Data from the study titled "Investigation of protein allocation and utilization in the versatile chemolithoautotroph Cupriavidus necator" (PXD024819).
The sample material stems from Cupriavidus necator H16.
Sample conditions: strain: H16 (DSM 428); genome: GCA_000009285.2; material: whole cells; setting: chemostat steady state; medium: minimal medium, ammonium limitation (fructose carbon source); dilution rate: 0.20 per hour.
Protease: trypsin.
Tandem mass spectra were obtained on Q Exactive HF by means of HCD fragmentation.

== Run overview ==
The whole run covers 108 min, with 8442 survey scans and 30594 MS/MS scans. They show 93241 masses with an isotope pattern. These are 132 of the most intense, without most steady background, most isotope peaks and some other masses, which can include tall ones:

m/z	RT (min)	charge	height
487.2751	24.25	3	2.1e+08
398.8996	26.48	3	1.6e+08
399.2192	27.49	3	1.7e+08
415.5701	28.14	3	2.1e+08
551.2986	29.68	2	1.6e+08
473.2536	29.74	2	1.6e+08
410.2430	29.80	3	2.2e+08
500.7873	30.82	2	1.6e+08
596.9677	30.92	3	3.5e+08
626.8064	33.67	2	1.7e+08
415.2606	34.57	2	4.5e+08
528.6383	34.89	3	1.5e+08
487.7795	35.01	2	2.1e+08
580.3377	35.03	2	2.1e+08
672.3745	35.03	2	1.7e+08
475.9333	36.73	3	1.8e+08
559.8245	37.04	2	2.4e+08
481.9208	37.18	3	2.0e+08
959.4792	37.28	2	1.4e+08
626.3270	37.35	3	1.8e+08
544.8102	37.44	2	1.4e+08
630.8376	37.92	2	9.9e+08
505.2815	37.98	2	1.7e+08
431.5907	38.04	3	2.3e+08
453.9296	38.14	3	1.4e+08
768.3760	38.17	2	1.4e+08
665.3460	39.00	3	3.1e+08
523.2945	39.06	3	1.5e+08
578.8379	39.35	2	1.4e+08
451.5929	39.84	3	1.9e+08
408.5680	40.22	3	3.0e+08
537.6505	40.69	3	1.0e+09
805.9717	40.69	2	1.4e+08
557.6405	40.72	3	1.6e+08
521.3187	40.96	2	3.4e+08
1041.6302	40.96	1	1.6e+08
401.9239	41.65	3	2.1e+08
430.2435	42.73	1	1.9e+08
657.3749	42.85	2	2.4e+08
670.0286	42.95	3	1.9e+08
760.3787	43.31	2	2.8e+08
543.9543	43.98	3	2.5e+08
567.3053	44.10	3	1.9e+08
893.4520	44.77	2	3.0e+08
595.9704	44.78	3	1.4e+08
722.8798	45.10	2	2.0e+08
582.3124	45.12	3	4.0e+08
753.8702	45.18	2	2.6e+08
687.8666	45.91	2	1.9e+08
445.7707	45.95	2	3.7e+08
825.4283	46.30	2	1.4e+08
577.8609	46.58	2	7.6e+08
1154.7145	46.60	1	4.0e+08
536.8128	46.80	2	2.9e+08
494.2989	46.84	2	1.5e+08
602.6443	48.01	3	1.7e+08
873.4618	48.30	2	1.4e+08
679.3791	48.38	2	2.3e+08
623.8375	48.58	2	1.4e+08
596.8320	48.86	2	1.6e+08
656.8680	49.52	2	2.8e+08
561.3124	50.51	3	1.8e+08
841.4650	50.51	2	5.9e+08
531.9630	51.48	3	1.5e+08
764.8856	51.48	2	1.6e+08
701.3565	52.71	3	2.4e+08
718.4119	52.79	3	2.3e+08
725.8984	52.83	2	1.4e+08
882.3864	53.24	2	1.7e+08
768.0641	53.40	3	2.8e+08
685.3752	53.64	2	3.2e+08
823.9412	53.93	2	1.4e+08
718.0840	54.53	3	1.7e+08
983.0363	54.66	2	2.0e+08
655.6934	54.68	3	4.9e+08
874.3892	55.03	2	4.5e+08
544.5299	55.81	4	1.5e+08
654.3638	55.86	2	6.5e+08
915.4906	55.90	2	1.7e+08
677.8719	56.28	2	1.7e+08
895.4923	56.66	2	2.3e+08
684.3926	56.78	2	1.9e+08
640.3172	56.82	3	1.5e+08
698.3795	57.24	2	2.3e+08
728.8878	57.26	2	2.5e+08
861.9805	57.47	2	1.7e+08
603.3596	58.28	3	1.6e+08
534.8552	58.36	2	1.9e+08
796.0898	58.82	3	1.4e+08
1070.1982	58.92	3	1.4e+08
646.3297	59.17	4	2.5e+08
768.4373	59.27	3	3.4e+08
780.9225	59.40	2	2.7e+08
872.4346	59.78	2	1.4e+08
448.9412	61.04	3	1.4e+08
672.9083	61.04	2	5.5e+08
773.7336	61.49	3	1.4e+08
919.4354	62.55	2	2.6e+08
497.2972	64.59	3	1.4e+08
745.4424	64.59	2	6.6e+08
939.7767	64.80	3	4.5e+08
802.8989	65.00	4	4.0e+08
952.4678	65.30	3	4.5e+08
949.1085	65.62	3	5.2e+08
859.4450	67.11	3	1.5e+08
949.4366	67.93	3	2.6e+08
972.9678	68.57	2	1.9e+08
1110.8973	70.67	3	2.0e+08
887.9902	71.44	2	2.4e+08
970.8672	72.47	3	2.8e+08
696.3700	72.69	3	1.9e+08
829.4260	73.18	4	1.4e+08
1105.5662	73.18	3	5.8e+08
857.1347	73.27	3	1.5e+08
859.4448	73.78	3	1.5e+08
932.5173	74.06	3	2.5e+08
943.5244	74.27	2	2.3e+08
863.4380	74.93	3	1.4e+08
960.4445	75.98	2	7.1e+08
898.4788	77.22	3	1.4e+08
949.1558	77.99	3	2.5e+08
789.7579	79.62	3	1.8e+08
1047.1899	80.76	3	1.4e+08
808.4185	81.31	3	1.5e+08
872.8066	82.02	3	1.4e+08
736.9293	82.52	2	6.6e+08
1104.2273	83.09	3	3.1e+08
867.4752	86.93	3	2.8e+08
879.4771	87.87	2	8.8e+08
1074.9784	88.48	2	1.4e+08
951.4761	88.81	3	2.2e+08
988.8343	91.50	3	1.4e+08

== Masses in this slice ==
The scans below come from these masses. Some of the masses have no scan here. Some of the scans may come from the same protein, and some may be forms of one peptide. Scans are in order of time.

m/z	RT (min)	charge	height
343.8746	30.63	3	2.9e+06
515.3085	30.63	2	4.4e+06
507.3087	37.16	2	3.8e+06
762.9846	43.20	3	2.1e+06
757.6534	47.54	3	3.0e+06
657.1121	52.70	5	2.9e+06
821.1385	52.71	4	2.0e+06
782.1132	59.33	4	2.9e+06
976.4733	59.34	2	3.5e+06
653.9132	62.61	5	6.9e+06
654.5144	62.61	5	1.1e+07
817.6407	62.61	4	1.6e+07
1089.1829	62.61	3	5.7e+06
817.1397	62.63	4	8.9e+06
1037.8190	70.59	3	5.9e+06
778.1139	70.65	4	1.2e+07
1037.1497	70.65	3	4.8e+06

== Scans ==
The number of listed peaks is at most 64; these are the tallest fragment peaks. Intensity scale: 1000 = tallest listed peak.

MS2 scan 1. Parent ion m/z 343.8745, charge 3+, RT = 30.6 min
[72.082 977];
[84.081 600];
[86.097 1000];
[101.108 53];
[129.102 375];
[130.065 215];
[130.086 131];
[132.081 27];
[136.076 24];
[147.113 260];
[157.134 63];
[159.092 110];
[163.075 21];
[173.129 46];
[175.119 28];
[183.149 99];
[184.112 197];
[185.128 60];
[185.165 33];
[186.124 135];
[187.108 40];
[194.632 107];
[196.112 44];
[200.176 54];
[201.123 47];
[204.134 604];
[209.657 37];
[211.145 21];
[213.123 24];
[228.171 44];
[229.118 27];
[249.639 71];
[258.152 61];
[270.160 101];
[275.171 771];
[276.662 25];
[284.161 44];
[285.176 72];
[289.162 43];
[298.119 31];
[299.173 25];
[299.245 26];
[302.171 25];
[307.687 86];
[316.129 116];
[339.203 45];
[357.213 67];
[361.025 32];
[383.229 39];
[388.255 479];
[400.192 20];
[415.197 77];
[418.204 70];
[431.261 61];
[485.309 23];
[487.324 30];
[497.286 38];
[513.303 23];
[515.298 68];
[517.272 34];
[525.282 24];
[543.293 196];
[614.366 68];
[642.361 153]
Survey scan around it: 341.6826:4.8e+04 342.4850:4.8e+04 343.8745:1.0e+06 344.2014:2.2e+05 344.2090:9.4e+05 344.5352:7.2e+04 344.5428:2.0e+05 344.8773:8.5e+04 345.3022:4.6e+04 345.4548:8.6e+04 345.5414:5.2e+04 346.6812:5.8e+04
Putative IDs:
#1 KVEWVIAGK - firm, 99%
Fragment assignments: 72.08 [Imm-V]; 84.08 [Imm-K-NH3]; 86.10 [Imm-L/I]; 101.11 [a1]; 129.10 [y1-H2O]; 130.09 [y1-NH3]; 147.11 [y1]; 157.13 [internal IA-CO]; 159.09 [Imm-W]; 185.13 [internal IA]; 186.12 [y2-H2O]; 187.11 [y2-NH3]; 194.63 [y4^2+]; 200.18 [a2]; 201.12 [internal VE-CO]; 204.13 [y2]; 211.15 [b2-NH3]; 228.17 [b2]; 229.12 [internal VE]; 275.17 [y3]; 298.12 [internal EW-H2O]; 316.13 [internal EW]; 339.20 [b3-H2O]; 357.21 [b3]; 388.26 [y4]; 415.20 [internal VEW]; 487.32 [y5]; 515.30 [a4]; 525.28 [b4-H2O]; 543.29 [b4]; 614.37 [a5]; 642.36 [b5]

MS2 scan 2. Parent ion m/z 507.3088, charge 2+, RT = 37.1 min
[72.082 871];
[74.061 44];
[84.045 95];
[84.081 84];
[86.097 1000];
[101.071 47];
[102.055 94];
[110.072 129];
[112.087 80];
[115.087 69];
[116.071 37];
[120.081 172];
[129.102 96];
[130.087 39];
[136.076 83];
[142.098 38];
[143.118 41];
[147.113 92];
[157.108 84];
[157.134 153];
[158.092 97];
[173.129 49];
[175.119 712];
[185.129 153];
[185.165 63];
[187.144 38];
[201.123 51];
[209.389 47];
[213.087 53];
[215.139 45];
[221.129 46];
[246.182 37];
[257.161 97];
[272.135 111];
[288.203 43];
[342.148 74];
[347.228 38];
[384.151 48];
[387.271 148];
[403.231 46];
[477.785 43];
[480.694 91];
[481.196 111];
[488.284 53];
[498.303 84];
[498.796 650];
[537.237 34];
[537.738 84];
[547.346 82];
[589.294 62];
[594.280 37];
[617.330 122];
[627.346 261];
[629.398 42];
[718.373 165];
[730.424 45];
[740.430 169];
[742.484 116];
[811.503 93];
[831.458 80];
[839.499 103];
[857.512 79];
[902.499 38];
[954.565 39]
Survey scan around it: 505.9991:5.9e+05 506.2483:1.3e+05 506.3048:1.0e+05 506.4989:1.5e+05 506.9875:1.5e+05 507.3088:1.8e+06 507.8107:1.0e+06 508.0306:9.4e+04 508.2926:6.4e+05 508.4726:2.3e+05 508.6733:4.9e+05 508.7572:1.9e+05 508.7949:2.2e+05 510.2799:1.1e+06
Putative IDs:
#1 RDLLEIVR - firm, 99%
Fragment assignments: 72.08 [Imm-V]; 84.05 [Imm-E-H2O]; 86.10 [Imm-L/I]; 102.06 [Imm-E]; 112.09 [Imm-R-NH3]; 157.11 [y1-H2O]; 158.09 [y1-NH3]; 175.12 [y1]; 257.16 [y2-NH3]; 272.14 [b2]; 387.27 [y3]; 498.30 [b4]; 498.80 [precursor-NH3^2+]; 627.35 [b5]; 629.40 [y5]; 740.43 [b6]; 742.48 [y6]; 811.50 [a7]; 839.50 [b7]; 857.51 [y7]

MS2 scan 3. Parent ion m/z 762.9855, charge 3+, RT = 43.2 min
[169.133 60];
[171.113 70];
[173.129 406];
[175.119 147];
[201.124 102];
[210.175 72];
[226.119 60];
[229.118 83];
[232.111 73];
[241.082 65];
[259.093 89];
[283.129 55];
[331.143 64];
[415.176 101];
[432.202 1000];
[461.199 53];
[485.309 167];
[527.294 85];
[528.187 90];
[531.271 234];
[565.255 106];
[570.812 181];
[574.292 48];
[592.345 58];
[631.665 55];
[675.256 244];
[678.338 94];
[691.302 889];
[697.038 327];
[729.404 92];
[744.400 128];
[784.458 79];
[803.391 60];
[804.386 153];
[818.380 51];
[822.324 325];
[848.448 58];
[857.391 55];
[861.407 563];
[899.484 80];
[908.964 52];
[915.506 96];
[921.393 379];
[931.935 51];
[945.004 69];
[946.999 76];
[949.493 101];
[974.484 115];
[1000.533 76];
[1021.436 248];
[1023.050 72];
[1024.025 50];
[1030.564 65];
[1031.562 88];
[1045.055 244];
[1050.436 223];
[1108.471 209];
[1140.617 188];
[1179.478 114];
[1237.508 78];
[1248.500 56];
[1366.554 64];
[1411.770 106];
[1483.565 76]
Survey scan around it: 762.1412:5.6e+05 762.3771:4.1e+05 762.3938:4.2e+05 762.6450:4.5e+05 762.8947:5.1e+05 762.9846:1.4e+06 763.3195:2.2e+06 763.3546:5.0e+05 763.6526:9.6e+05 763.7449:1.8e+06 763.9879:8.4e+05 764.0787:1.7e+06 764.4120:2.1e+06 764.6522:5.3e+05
Putative IDs:
#1 DHM(+15.99)QFFVEESC(+57.02)GIC(+57.02)VPC(+57.02)R - firm, 99%
Fragment assignments: 171.11 [internal GI]; 175.12 [y1]; 201.12 [internal VE-CO]; 229.12 [internal VE]; 241.08 [internal EE-H2O]; 259.09 [internal EE]; 331.14 [internal C(+57.02)GI]; 415.18 [y3-NH3]; 432.20 [y3]; 461.20 [b7^2+]; 528.19 [b4]; 531.27 [y4]; 675.26 [b5]; 691.30 [y5]; 804.39 [y6]; 822.32 [b6]; 857.39 [b7-CH4SO]; 861.41 [y7]; 921.39 [b7]; 1021.44 [y8]; 1050.44 [b8]; 1108.47 [y9]; 1179.48 [b9]; 1237.51 [y10]; 1248.50 [b10-H2O]; 1366.55 [y11]; 1483.57 [b12]
Probable co-eluting peptide: RIEQMQAEGVTFRPGVM(+15.99)VTDGELPAGIK (4+, m/z 762.14): 485.31 [y5]; 527.29 [b4]; 784.46 [y8]; 899.48 [y9]; 1000.53 [y10]

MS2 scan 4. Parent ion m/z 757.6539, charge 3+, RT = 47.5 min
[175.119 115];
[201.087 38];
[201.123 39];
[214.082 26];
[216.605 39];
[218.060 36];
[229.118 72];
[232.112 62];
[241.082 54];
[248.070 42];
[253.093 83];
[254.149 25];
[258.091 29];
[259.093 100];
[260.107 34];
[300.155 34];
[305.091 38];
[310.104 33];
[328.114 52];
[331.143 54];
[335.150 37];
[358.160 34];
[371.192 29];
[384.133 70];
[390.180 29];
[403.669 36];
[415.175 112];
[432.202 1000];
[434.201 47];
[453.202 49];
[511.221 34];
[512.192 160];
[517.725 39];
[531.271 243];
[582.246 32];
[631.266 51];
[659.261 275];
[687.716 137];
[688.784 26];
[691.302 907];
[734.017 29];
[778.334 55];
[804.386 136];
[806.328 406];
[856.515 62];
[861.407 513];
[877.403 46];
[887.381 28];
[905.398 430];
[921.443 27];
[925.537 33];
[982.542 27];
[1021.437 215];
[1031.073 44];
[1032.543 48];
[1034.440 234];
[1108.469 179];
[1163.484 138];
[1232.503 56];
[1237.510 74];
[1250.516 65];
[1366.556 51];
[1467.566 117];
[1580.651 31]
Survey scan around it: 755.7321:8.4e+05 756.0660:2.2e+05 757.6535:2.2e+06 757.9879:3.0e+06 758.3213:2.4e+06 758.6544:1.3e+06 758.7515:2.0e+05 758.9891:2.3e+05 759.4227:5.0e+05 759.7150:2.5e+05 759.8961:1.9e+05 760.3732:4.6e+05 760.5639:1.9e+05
Compared with scan 3, the neutral mass is about 15.99 Da lighter. Recurring here: scan 3's y4, y5, y6, y7, y8, y9, y10 and y11. Moved by the same mass, divided by the ion's charge: scan 3's b4 to 512.19, b5 to 659.26, b6 to 806.33, b7 to 905.40, b7^2+ to 453.20.
Putative IDs:
#1 DHMQFFVEESC(+57.02)GIC(+57.02)VPC(+57.02)R - firm, 99%
Fragment assignments: 175.12 [y1]; 201.12 [internal VE-CO]; 216.61 [y3^2+]; 218.06 [internal C(+57.02)G]; 229.12 [internal VE]; 232.11 [internal MQ-CO]; 241.08 [internal EE-H2O]; 248.07 [internal SC(+57.02)]; 253.09 [b2]; 258.09 [internal PC(+57.02)]; 259.09 [internal EE]; 260.11 [internal MQ]; 305.09 [internal SC(+57.02)G]; 331.14 [internal C(+57.02)GI]; 335.15 [y2]; 358.16 [internal VEE]; 384.13 [b3]; 403.67 [b6^2+]; 415.18 [y3-NH3]; 432.20 [y3]; 453.20 [b7^2+]; 511.22 [y8^2+]; 512.19 [b4]; 517.73 [b8^2+]; 531.27 [y4]; 582.25 [b9^2+]; 631.27 [a5]; 659.26 [b5]; 691.30 [y5]; 778.33 [a6]; 804.39 [y6]; 806.33 [b6]; 861.41 [y7]; 877.40 [a7]; 887.38 [b7-H2O]; 905.40 [b7]; 1021.44 [y8]; 1034.44 [b8]; 1108.47 [y9]; 1163.48 [b9]; 1232.50 [b10-H2O]; 1237.51 [y10]; 1250.52 [b10]; 1366.56 [y11]; 1467.57 [b12]; 1580.65 [b13]

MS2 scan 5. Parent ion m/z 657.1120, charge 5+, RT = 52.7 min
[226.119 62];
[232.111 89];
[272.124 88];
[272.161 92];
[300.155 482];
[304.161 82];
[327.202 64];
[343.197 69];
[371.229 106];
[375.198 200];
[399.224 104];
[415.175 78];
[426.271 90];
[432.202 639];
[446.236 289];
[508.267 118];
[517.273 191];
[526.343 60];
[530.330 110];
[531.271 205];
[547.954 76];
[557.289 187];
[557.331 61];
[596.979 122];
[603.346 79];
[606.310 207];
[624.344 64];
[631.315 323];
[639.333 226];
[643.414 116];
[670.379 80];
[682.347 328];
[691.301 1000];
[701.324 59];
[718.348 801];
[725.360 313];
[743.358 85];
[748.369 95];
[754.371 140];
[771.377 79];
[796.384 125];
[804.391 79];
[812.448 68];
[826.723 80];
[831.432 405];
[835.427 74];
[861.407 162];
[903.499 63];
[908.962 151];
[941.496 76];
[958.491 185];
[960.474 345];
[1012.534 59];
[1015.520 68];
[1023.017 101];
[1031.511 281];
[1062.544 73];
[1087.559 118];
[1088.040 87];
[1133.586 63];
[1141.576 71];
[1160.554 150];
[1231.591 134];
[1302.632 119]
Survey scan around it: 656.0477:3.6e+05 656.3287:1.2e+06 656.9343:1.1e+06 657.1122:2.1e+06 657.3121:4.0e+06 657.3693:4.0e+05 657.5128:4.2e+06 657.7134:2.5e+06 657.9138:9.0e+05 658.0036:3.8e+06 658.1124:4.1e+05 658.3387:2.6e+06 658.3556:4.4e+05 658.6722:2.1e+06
Relative to scan 3, this peptide measures about 994.59 Da heavier. Recurring here: that scan's y3, y4, y5, y6 and y7. Moved by the same mass, divided by the ion's charge: that scan's b7^2+ to 958.49 (b15^2+ here).
Putative IDs:
#1 RDLLEIVRDHM(+15.99)QFFVEESC(+57.02)GIC(+57.02)VPC(+57.02)R - firm, 99%
Fragment assignments: 415.18 [y3-NH3]; 432.20 [y3]; 508.27 [b12^3+]; 531.27 [y4]; 557.29 [b13^3+]; 606.31 [b14^3+]; 624.34 [b10^2+]; 639.33 [b15^3+]; 682.35 [b16^3+]; 691.30 [y5]; 725.36 [b17^3+]; 754.37 [b18^3+]; 804.39 [y6]; 826.72 [b20^3+]; 835.43 [b13^2+]; 861.41 [y7]; 908.96 [b14^2+]; 958.49 [b15^2+]; 1023.02 [b16^2+]
Probable co-eluting peptide: GELVSAIAAEAELSNAAAER (3+, m/z 658.00): 300.16 [b3]; 304.16 [y2]; 375.20 [y3]; 399.22 [b4]; 446.24 [y4]; 517.27 [y5]; 631.32 [y6]; 670.38 [b7]; 718.35 [y7]; 812.45 [b9]; 831.43 [y8]; 941.50 [b10]; 960.47 [y9]; 1012.53 [b11]; 1031.51 [y10]; 1141.58 [b12]; 1160.55 [y11]; 1231.59 [y12]; 1302.63 [y13]

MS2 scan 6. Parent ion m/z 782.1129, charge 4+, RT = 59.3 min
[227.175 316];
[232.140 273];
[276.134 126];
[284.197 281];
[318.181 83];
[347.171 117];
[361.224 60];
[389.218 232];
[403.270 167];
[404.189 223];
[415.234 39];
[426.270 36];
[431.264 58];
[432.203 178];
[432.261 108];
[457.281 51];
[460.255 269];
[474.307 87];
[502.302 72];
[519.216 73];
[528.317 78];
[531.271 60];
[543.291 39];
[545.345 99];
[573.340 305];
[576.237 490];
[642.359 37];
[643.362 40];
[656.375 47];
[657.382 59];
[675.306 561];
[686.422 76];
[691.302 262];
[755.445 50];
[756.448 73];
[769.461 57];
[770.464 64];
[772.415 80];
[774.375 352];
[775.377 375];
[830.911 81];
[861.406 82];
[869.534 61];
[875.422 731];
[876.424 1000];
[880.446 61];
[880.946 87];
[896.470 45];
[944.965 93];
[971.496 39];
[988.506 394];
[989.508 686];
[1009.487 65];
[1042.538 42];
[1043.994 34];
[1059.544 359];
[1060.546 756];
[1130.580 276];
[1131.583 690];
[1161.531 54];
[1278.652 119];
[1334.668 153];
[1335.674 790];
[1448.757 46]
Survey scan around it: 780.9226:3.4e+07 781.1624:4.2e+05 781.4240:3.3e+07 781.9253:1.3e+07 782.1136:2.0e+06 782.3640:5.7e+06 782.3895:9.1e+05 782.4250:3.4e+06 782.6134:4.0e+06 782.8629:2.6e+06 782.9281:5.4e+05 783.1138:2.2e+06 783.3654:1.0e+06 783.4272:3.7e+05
Relative to scan 5, the neutral mass is about 156.10 Da lighter. Recurring here: that scan's y3, y4, y5 and y7. Moved by the same mass, divided by the ion's charge: scan 5's b14^2+ to 830.91 (b13^2+ here), b15^2+ to 880.45 (b14^2+ here), b16^2+ to 944.97 (b15^2+ here).
Putative IDs:
#1 DLLEIVRDHM(+15.99)QFFVEESC(+57.02)GIC(+57.02)VPC(+57.02)R - good, 90%
Fragment assignments: 432.20 [y3]; 531.27 [y4]; 691.30 [y5]; 830.91 [b13^2+]; 861.41 [y7]; 880.45 [b14^2+]; 880.95 [b14^2+ isotope]; 944.97 [b15^2+]; 1009.49 [b16^2+]; 1043.99 [b17-H2O^2+]; 1161.53 [b19^2+]
Probable co-eluting peptide: ILGFAALTVVGDGDGR (2+, m/z 780.92): 227.18 [b2]; 232.14 [y2]; 284.20 [b3]; 404.19 [y4]; 431.26 [b4]; 502.30 [b5]; 519.22 [y5]; 573.34 [b6]; 576.24 [y6]; 675.31 [y7]; 686.42 [b7]; 774.38 [y8]; 875.42 [y9]; 988.51 [y10]; 1059.54 [y11]; 1130.58 [y12]; 1334.67 [y14]

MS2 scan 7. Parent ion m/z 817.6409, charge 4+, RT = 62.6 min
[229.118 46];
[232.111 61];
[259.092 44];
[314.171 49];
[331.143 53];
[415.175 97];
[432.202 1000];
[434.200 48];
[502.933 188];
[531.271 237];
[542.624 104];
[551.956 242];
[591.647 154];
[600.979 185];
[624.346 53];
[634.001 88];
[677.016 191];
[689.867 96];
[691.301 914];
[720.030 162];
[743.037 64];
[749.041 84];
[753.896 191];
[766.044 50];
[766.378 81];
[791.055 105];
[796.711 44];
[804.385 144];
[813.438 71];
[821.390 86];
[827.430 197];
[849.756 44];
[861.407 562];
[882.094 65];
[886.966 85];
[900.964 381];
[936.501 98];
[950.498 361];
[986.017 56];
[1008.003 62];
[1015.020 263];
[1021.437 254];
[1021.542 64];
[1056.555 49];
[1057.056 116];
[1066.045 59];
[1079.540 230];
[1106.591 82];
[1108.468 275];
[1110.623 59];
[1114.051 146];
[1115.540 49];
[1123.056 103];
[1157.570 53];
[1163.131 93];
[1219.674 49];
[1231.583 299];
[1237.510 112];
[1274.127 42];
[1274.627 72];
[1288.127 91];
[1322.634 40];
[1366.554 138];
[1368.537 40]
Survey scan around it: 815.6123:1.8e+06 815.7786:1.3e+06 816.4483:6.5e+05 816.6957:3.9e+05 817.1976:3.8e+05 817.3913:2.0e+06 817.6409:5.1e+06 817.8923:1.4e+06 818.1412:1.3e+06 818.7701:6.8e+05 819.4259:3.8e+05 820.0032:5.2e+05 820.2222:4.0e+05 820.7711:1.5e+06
Putative IDs:
#1 RDLLEIVRDHMQFFVEESC(+57.02)GIC(+57.02)VPC(+57.02)R at M+2 - firm, 99%
Fragment assignments: 229.12 [internal DL]; 259.09 [internal EE]; 331.14 [internal C(+57.02)GI]; 415.18 [y3-NH3]; 432.20 [y3]; 502.93 [b12^3+]; 531.27 [y4]; 551.96 [b13^3+]; 600.98 [b14^3+]; 624.35 [b10^2+]; 634.00 [b15^3+]; 677.02 [b16^3+]; 689.87 [b11^2+]; 691.30 [y5]; 720.03 [b17^3+]; 749.04 [b18^3+]; 753.90 [b12^2+]; 804.39 [y6]; 821.39 [b20^3+]; 827.43 [b13^2+]; 861.41 [y7]; 900.96 [b14^2+]; 950.50 [b15^2+]; 1015.02 [b16^2+]; 1021.44 [y8]; 1079.54 [b17^2+]; 1108.47 [y9]; 1110.62 [b9]; 1114.05 [b18-H2O^2+]; 1123.06 [b18^2+]; 1231.58 [b20^2+]; 1237.51 [y10]; 1288.13 [b21^2+]; 1366.55 [y11]

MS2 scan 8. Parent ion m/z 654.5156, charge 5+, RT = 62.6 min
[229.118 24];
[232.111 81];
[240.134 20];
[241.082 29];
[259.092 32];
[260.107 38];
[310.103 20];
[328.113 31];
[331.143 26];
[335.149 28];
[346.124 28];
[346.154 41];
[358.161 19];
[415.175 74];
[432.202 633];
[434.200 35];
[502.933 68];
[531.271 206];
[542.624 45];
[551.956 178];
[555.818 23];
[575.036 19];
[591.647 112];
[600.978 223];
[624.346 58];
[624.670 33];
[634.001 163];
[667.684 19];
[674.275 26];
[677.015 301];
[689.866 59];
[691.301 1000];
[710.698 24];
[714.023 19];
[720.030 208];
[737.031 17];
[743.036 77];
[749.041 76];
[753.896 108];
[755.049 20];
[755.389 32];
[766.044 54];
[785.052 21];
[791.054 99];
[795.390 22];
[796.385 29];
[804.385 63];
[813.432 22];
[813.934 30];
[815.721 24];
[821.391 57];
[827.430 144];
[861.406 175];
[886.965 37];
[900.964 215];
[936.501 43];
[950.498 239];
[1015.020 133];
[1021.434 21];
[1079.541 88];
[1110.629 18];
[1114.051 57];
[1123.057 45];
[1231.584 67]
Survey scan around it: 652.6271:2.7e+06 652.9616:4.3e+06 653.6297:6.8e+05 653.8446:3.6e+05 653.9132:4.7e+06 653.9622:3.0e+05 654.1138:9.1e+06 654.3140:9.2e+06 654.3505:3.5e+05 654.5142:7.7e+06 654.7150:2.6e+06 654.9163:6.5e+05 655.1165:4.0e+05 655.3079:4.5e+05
Putative IDs:
#1 RDLLEIVRDHMQFFVEESC(+57.02)GIC(+57.02)VPC(+57.02)R at M+3 - firm, 99%
Fragment assignments: 229.12 [internal DL]; 232.11 [internal MQ-CO]; 241.08 [internal EE-H2O]; 259.09 [internal EE]; 260.11 [internal MQ]; 328.11 [internal EES-H2O]; 331.14 [internal C(+57.02)GI]; 335.15 [y2]; 346.12 [internal EES]; 346.15 [y5^2+]; 358.16 [internal VEE]; 415.18 [y3-NH3]; 432.20 [y3]; 502.93 [b12^3+]; 531.27 [y4]; 551.96 [b13^3+]; 555.82 [b9^2+]; 600.98 [b14^3+]; 624.35 [b10^2+]; 634.00 [b15^3+]; 674.28 [y5-NH3]; 677.02 [b16^3+]; 689.87 [b11^2+]; 691.30 [y5]; 720.03 [b17^3+]; 749.04 [b18^3+]; 753.90 [b12^2+]; 804.39 [y6]; 821.39 [b20^3+]; 827.43 [b13^2+]; 861.41 [y7]; 900.96 [b14^2+]; 950.50 [b15^2+]; 1015.02 [b16^2+]; 1021.43 [y8]; 1079.54 [b17^2+]; 1110.63 [b9]; 1114.05 [b18-H2O^2+]; 1123.06 [b18^2+]; 1231.58 [b20^2+]

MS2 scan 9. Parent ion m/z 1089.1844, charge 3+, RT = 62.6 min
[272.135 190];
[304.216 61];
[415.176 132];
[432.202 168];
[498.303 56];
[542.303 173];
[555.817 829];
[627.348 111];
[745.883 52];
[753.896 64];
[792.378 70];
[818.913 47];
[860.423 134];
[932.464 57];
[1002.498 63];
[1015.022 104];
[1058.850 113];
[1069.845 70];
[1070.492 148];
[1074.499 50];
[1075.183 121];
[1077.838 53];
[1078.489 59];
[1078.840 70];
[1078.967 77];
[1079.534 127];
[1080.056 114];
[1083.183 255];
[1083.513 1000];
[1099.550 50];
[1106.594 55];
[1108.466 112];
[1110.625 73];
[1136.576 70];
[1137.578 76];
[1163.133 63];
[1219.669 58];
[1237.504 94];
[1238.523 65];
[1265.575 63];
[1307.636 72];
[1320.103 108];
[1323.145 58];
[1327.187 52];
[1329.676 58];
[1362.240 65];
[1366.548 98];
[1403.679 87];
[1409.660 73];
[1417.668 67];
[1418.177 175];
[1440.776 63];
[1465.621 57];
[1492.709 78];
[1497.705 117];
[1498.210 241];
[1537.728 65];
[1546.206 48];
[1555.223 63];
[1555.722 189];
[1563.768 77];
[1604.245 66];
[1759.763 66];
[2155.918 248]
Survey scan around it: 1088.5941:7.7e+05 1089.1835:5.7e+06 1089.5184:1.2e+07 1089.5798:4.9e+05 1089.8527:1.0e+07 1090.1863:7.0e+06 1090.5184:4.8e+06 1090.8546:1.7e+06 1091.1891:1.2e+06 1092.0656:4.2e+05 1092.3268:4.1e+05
Against scan 4, the neutral mass is about 994.59 Da heavier. The peaks in common include scan 4's y3, y9, y10 and y11. Moved by the same mass, divided by the ion's charge: that scan's b8^2+ to 1015.02 (b16^2+ here), b9^2+ to 1079.53 (b17^2+ here).
Putative IDs:
#1 RDLLEIVRDHMQFFVEESC(+57.02)GIC(+57.02)VPC(+57.02)R - good, 90%
Fragment assignments: 272.14 [b2]; 415.18 [y3-NH3]; 432.20 [y3]; 498.30 [b4]; 555.82 [b9^2+]; 627.35 [b5]; 753.90 [b12^2+]; 818.91 [b13-NH3^2+]; 1015.02 [b16^2+]; 1079.53 [b17^2+]; 1083.18 [precursor-H2O^3+]; 1083.51 [precursor-NH3^3+]; 1108.47 [y9]; 1110.63 [b9]; 1237.50 [y10]; 1320.10 [y21^2+]; 1366.55 [y11]; 1417.67 [b23^2+]; 1418.18 [b23^2+ isotope]; 1465.62 [y12]; 1497.71 [y24^2+]; 1498.21 [y24^2+ isotope]; 1546.21 [b25^2+]; 1555.22 [y25^2+]; 1555.72 [y25^2+ isotope]; 1759.76 [y14]; 2155.92 [y17]

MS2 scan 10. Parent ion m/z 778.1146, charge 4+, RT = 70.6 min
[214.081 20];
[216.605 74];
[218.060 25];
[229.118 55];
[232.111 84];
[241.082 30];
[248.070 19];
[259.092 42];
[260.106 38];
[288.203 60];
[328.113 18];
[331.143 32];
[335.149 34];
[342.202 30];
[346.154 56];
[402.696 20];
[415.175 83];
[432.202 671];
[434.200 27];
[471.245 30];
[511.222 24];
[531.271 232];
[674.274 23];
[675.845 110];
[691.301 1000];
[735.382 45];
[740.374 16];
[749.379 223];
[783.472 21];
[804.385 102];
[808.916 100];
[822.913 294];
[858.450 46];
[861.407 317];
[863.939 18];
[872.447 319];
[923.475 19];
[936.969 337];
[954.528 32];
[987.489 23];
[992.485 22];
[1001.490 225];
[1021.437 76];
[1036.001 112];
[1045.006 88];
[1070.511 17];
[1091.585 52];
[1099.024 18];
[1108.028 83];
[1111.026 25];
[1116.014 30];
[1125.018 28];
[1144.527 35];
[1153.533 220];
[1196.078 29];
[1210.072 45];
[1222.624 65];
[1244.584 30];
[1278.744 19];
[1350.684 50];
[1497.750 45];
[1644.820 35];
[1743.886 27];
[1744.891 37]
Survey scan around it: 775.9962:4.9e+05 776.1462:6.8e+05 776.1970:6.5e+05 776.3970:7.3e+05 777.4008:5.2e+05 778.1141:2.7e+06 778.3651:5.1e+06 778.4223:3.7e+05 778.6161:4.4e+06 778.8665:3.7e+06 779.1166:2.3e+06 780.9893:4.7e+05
Against scan 6, the neutral mass is about 15.99 Da lighter. Recurring here: that scan's y3, y4, y5 and y7. Shifted by that mass, divided by the ion's charge: scan 6's b13^2+ to 822.91, b14^2+ to 872.45, b15^2+ to 936.97, b16^2+ to 1001.49, b19^2+ to 1153.53.
Putative IDs:
#1 DLLEIVRDHMQFFVEESC(+57.02)GIC(+57.02)VPC(+57.02)R - firm, 99%
Fragment assignments: 216.61 [y3^2+]; 218.06 [internal C(+57.02)G]; 229.12 [b2]; 232.11 [internal MQ-CO]; 241.08 [internal EE-H2O]; 248.07 [internal SC(+57.02)]; 259.09 [internal EE]; 260.11 [internal MQ]; 331.14 [internal C(+57.02)GI]; 335.15 [y2]; 342.20 [b3]; 346.15 [y5^2+]; 402.70 [y6^2+]; 415.18 [y3-NH3]; 432.20 [y3]; 471.25 [b4]; 511.22 [y8^2+]; 531.27 [y4]; 674.27 [y5-NH3]; 675.85 [b11^2+]; 691.30 [y5]; 740.37 [b12-H2O^2+]; 749.38 [b12^2+]; 804.39 [y6]; 822.91 [b13^2+]; 861.41 [y7]; 863.94 [b14-NH3^2+]; 872.45 [b14^2+]; 936.97 [b15^2+]; 954.53 [b8]; 992.49 [b16-H2O^2+]; 1001.49 [b16^2+]; 1021.44 [y8]; 1036.00 [b17-H2O^2+]; 1045.01 [b17^2+]; 1091.59 [b9]; 1116.01 [b18-H2O^2+]; 1125.02 [b18^2+]; 1144.53 [b19-H2O^2+]; 1153.53 [b19^2+]; 1210.07 [b20^2+]; 1222.62 [b10]; 1350.68 [b11]; 1497.75 [b12]; 1644.82 [b13]; 1743.89 [b14]; 1744.89 [b14 isotope]

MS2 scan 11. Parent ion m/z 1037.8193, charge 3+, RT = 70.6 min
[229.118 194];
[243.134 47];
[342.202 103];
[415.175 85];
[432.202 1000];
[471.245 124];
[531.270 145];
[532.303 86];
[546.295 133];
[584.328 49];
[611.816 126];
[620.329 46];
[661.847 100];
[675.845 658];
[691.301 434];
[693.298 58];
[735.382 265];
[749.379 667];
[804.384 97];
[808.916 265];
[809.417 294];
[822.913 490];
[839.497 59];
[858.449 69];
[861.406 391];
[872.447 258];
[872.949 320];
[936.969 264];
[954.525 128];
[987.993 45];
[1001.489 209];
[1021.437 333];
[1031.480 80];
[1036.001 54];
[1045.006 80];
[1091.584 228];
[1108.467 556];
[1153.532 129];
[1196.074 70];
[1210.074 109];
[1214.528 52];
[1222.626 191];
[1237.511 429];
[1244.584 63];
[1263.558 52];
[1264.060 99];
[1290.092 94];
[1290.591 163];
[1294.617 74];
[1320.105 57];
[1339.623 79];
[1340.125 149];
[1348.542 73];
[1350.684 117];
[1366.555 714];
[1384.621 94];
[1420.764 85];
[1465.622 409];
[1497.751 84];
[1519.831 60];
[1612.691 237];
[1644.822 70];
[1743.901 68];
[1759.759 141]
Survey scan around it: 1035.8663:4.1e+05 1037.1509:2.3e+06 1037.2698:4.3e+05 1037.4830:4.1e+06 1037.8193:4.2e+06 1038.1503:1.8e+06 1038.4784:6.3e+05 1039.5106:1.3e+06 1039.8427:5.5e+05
Putative IDs:
#1 DLLEIVRDHMQFFVEESC(+57.02)GIC(+57.02)VPC(+57.02)R at M+2 - firm, 99%
Fragment assignments: 229.12 [b2]; 243.13 [internal LE]; 342.20 [b3]; 415.18 [y3-NH3]; 432.20 [y3]; 471.25 [b4]; 531.27 [y4]; 546.30 [b9^2+]; 584.33 [b5]; 611.82 [b10^2+]; 675.85 [b11^2+]; 691.30 [y5]; 749.38 [b12^2+]; 804.38 [y6]; 822.91 [b13^2+]; 839.50 [b7]; 861.41 [y7]; 872.45 [b14^2+]; 872.95 [b14^2+ isotope]; 936.97 [b15^2+]; 954.53 [b8]; 1001.49 [b16^2+]; 1021.44 [y8]; 1031.48 [precursor-NH3^3+]; 1036.00 [b17-H2O^2+]; 1045.01 [b17^2+]; 1091.58 [b9]; 1108.47 [y9]; 1153.53 [b19^2+]; 1210.07 [b20^2+]; 1222.63 [b10]; 1237.51 [y10]; 1263.56 [y20^2+]; 1264.06 [y20^2+ isotope]; 1290.09 [b21^2+]; 1290.59 [b21^2+ isotope]; 1320.11 [y21^2+]; 1339.62 [b22^2+]; 1340.13 [b22^2+ isotope]; 1348.54 [y11-H2O]; 1350.68 [b11]; 1366.56 [y11]; 1384.62 [y22^2+]; 1465.62 [y12]; 1497.75 [b12]; 1612.69 [y13]; 1644.82 [b13]; 1743.90 [b14]; 1759.76 [y14]

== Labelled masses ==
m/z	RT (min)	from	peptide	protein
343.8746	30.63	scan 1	KVEWVIAGK	hoxF
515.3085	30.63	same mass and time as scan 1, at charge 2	KVEWVIAGK	hoxF
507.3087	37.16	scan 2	RDLLEIVR	hoxF
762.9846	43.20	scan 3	DHM(+15.99)QFFVEESC(+57.02)GIC(+57.02)VPC(+57.02)R	hoxF
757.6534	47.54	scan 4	DHMQFFVEESC(+57.02)GIC(+57.02)VPC(+57.02)R	hoxF
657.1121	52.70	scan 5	RDLLEIVRDHM(+15.99)QFFVEESC(+57.02)GIC(+57.02)VPC(+57.02)R	hoxF
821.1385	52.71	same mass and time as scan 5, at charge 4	RDLLEIVRDHM(+15.99)QFFVEESC(+57.02)GIC(+57.02)VPC(+57.02)R	hoxF
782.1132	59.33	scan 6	DLLEIVRDHM(+15.99)QFFVEESC(+57.02)GIC(+57.02)VPC(+57.02)R	hoxF
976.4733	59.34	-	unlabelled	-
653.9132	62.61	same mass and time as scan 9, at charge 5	RDLLEIVRDHMQFFVEESC(+57.02)GIC(+57.02)VPC(+57.02)R	hoxF
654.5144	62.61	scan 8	RDLLEIVRDHMQFFVEESC(+57.02)GIC(+57.02)VPC(+57.02)R at M+3	hoxF
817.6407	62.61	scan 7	RDLLEIVRDHMQFFVEESC(+57.02)GIC(+57.02)VPC(+57.02)R at M+2	hoxF
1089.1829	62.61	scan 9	RDLLEIVRDHMQFFVEESC(+57.02)GIC(+57.02)VPC(+57.02)R	hoxF
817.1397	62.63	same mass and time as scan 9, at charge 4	RDLLEIVRDHMQFFVEESC(+57.02)GIC(+57.02)VPC(+57.02)R	hoxF
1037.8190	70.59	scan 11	DLLEIVRDHMQFFVEESC(+57.02)GIC(+57.02)VPC(+57.02)R at M+2	hoxF
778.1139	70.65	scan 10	DLLEIVRDHMQFFVEESC(+57.02)GIC(+57.02)VPC(+57.02)R	hoxF
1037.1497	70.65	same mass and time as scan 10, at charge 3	DLLEIVRDHMQFFVEESC(+57.02)GIC(+57.02)VPC(+57.02)R	hoxF

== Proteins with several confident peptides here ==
- Scans 1, 2, 3, 4, 5, 6, 7, 8, 9, 10 and 11: 5 peptides of NAD-reducing hydrogenase HoxS subunit alpha (hoxF, P22317). These scans cover residues 481-506 and 515-523 of its 602 residues.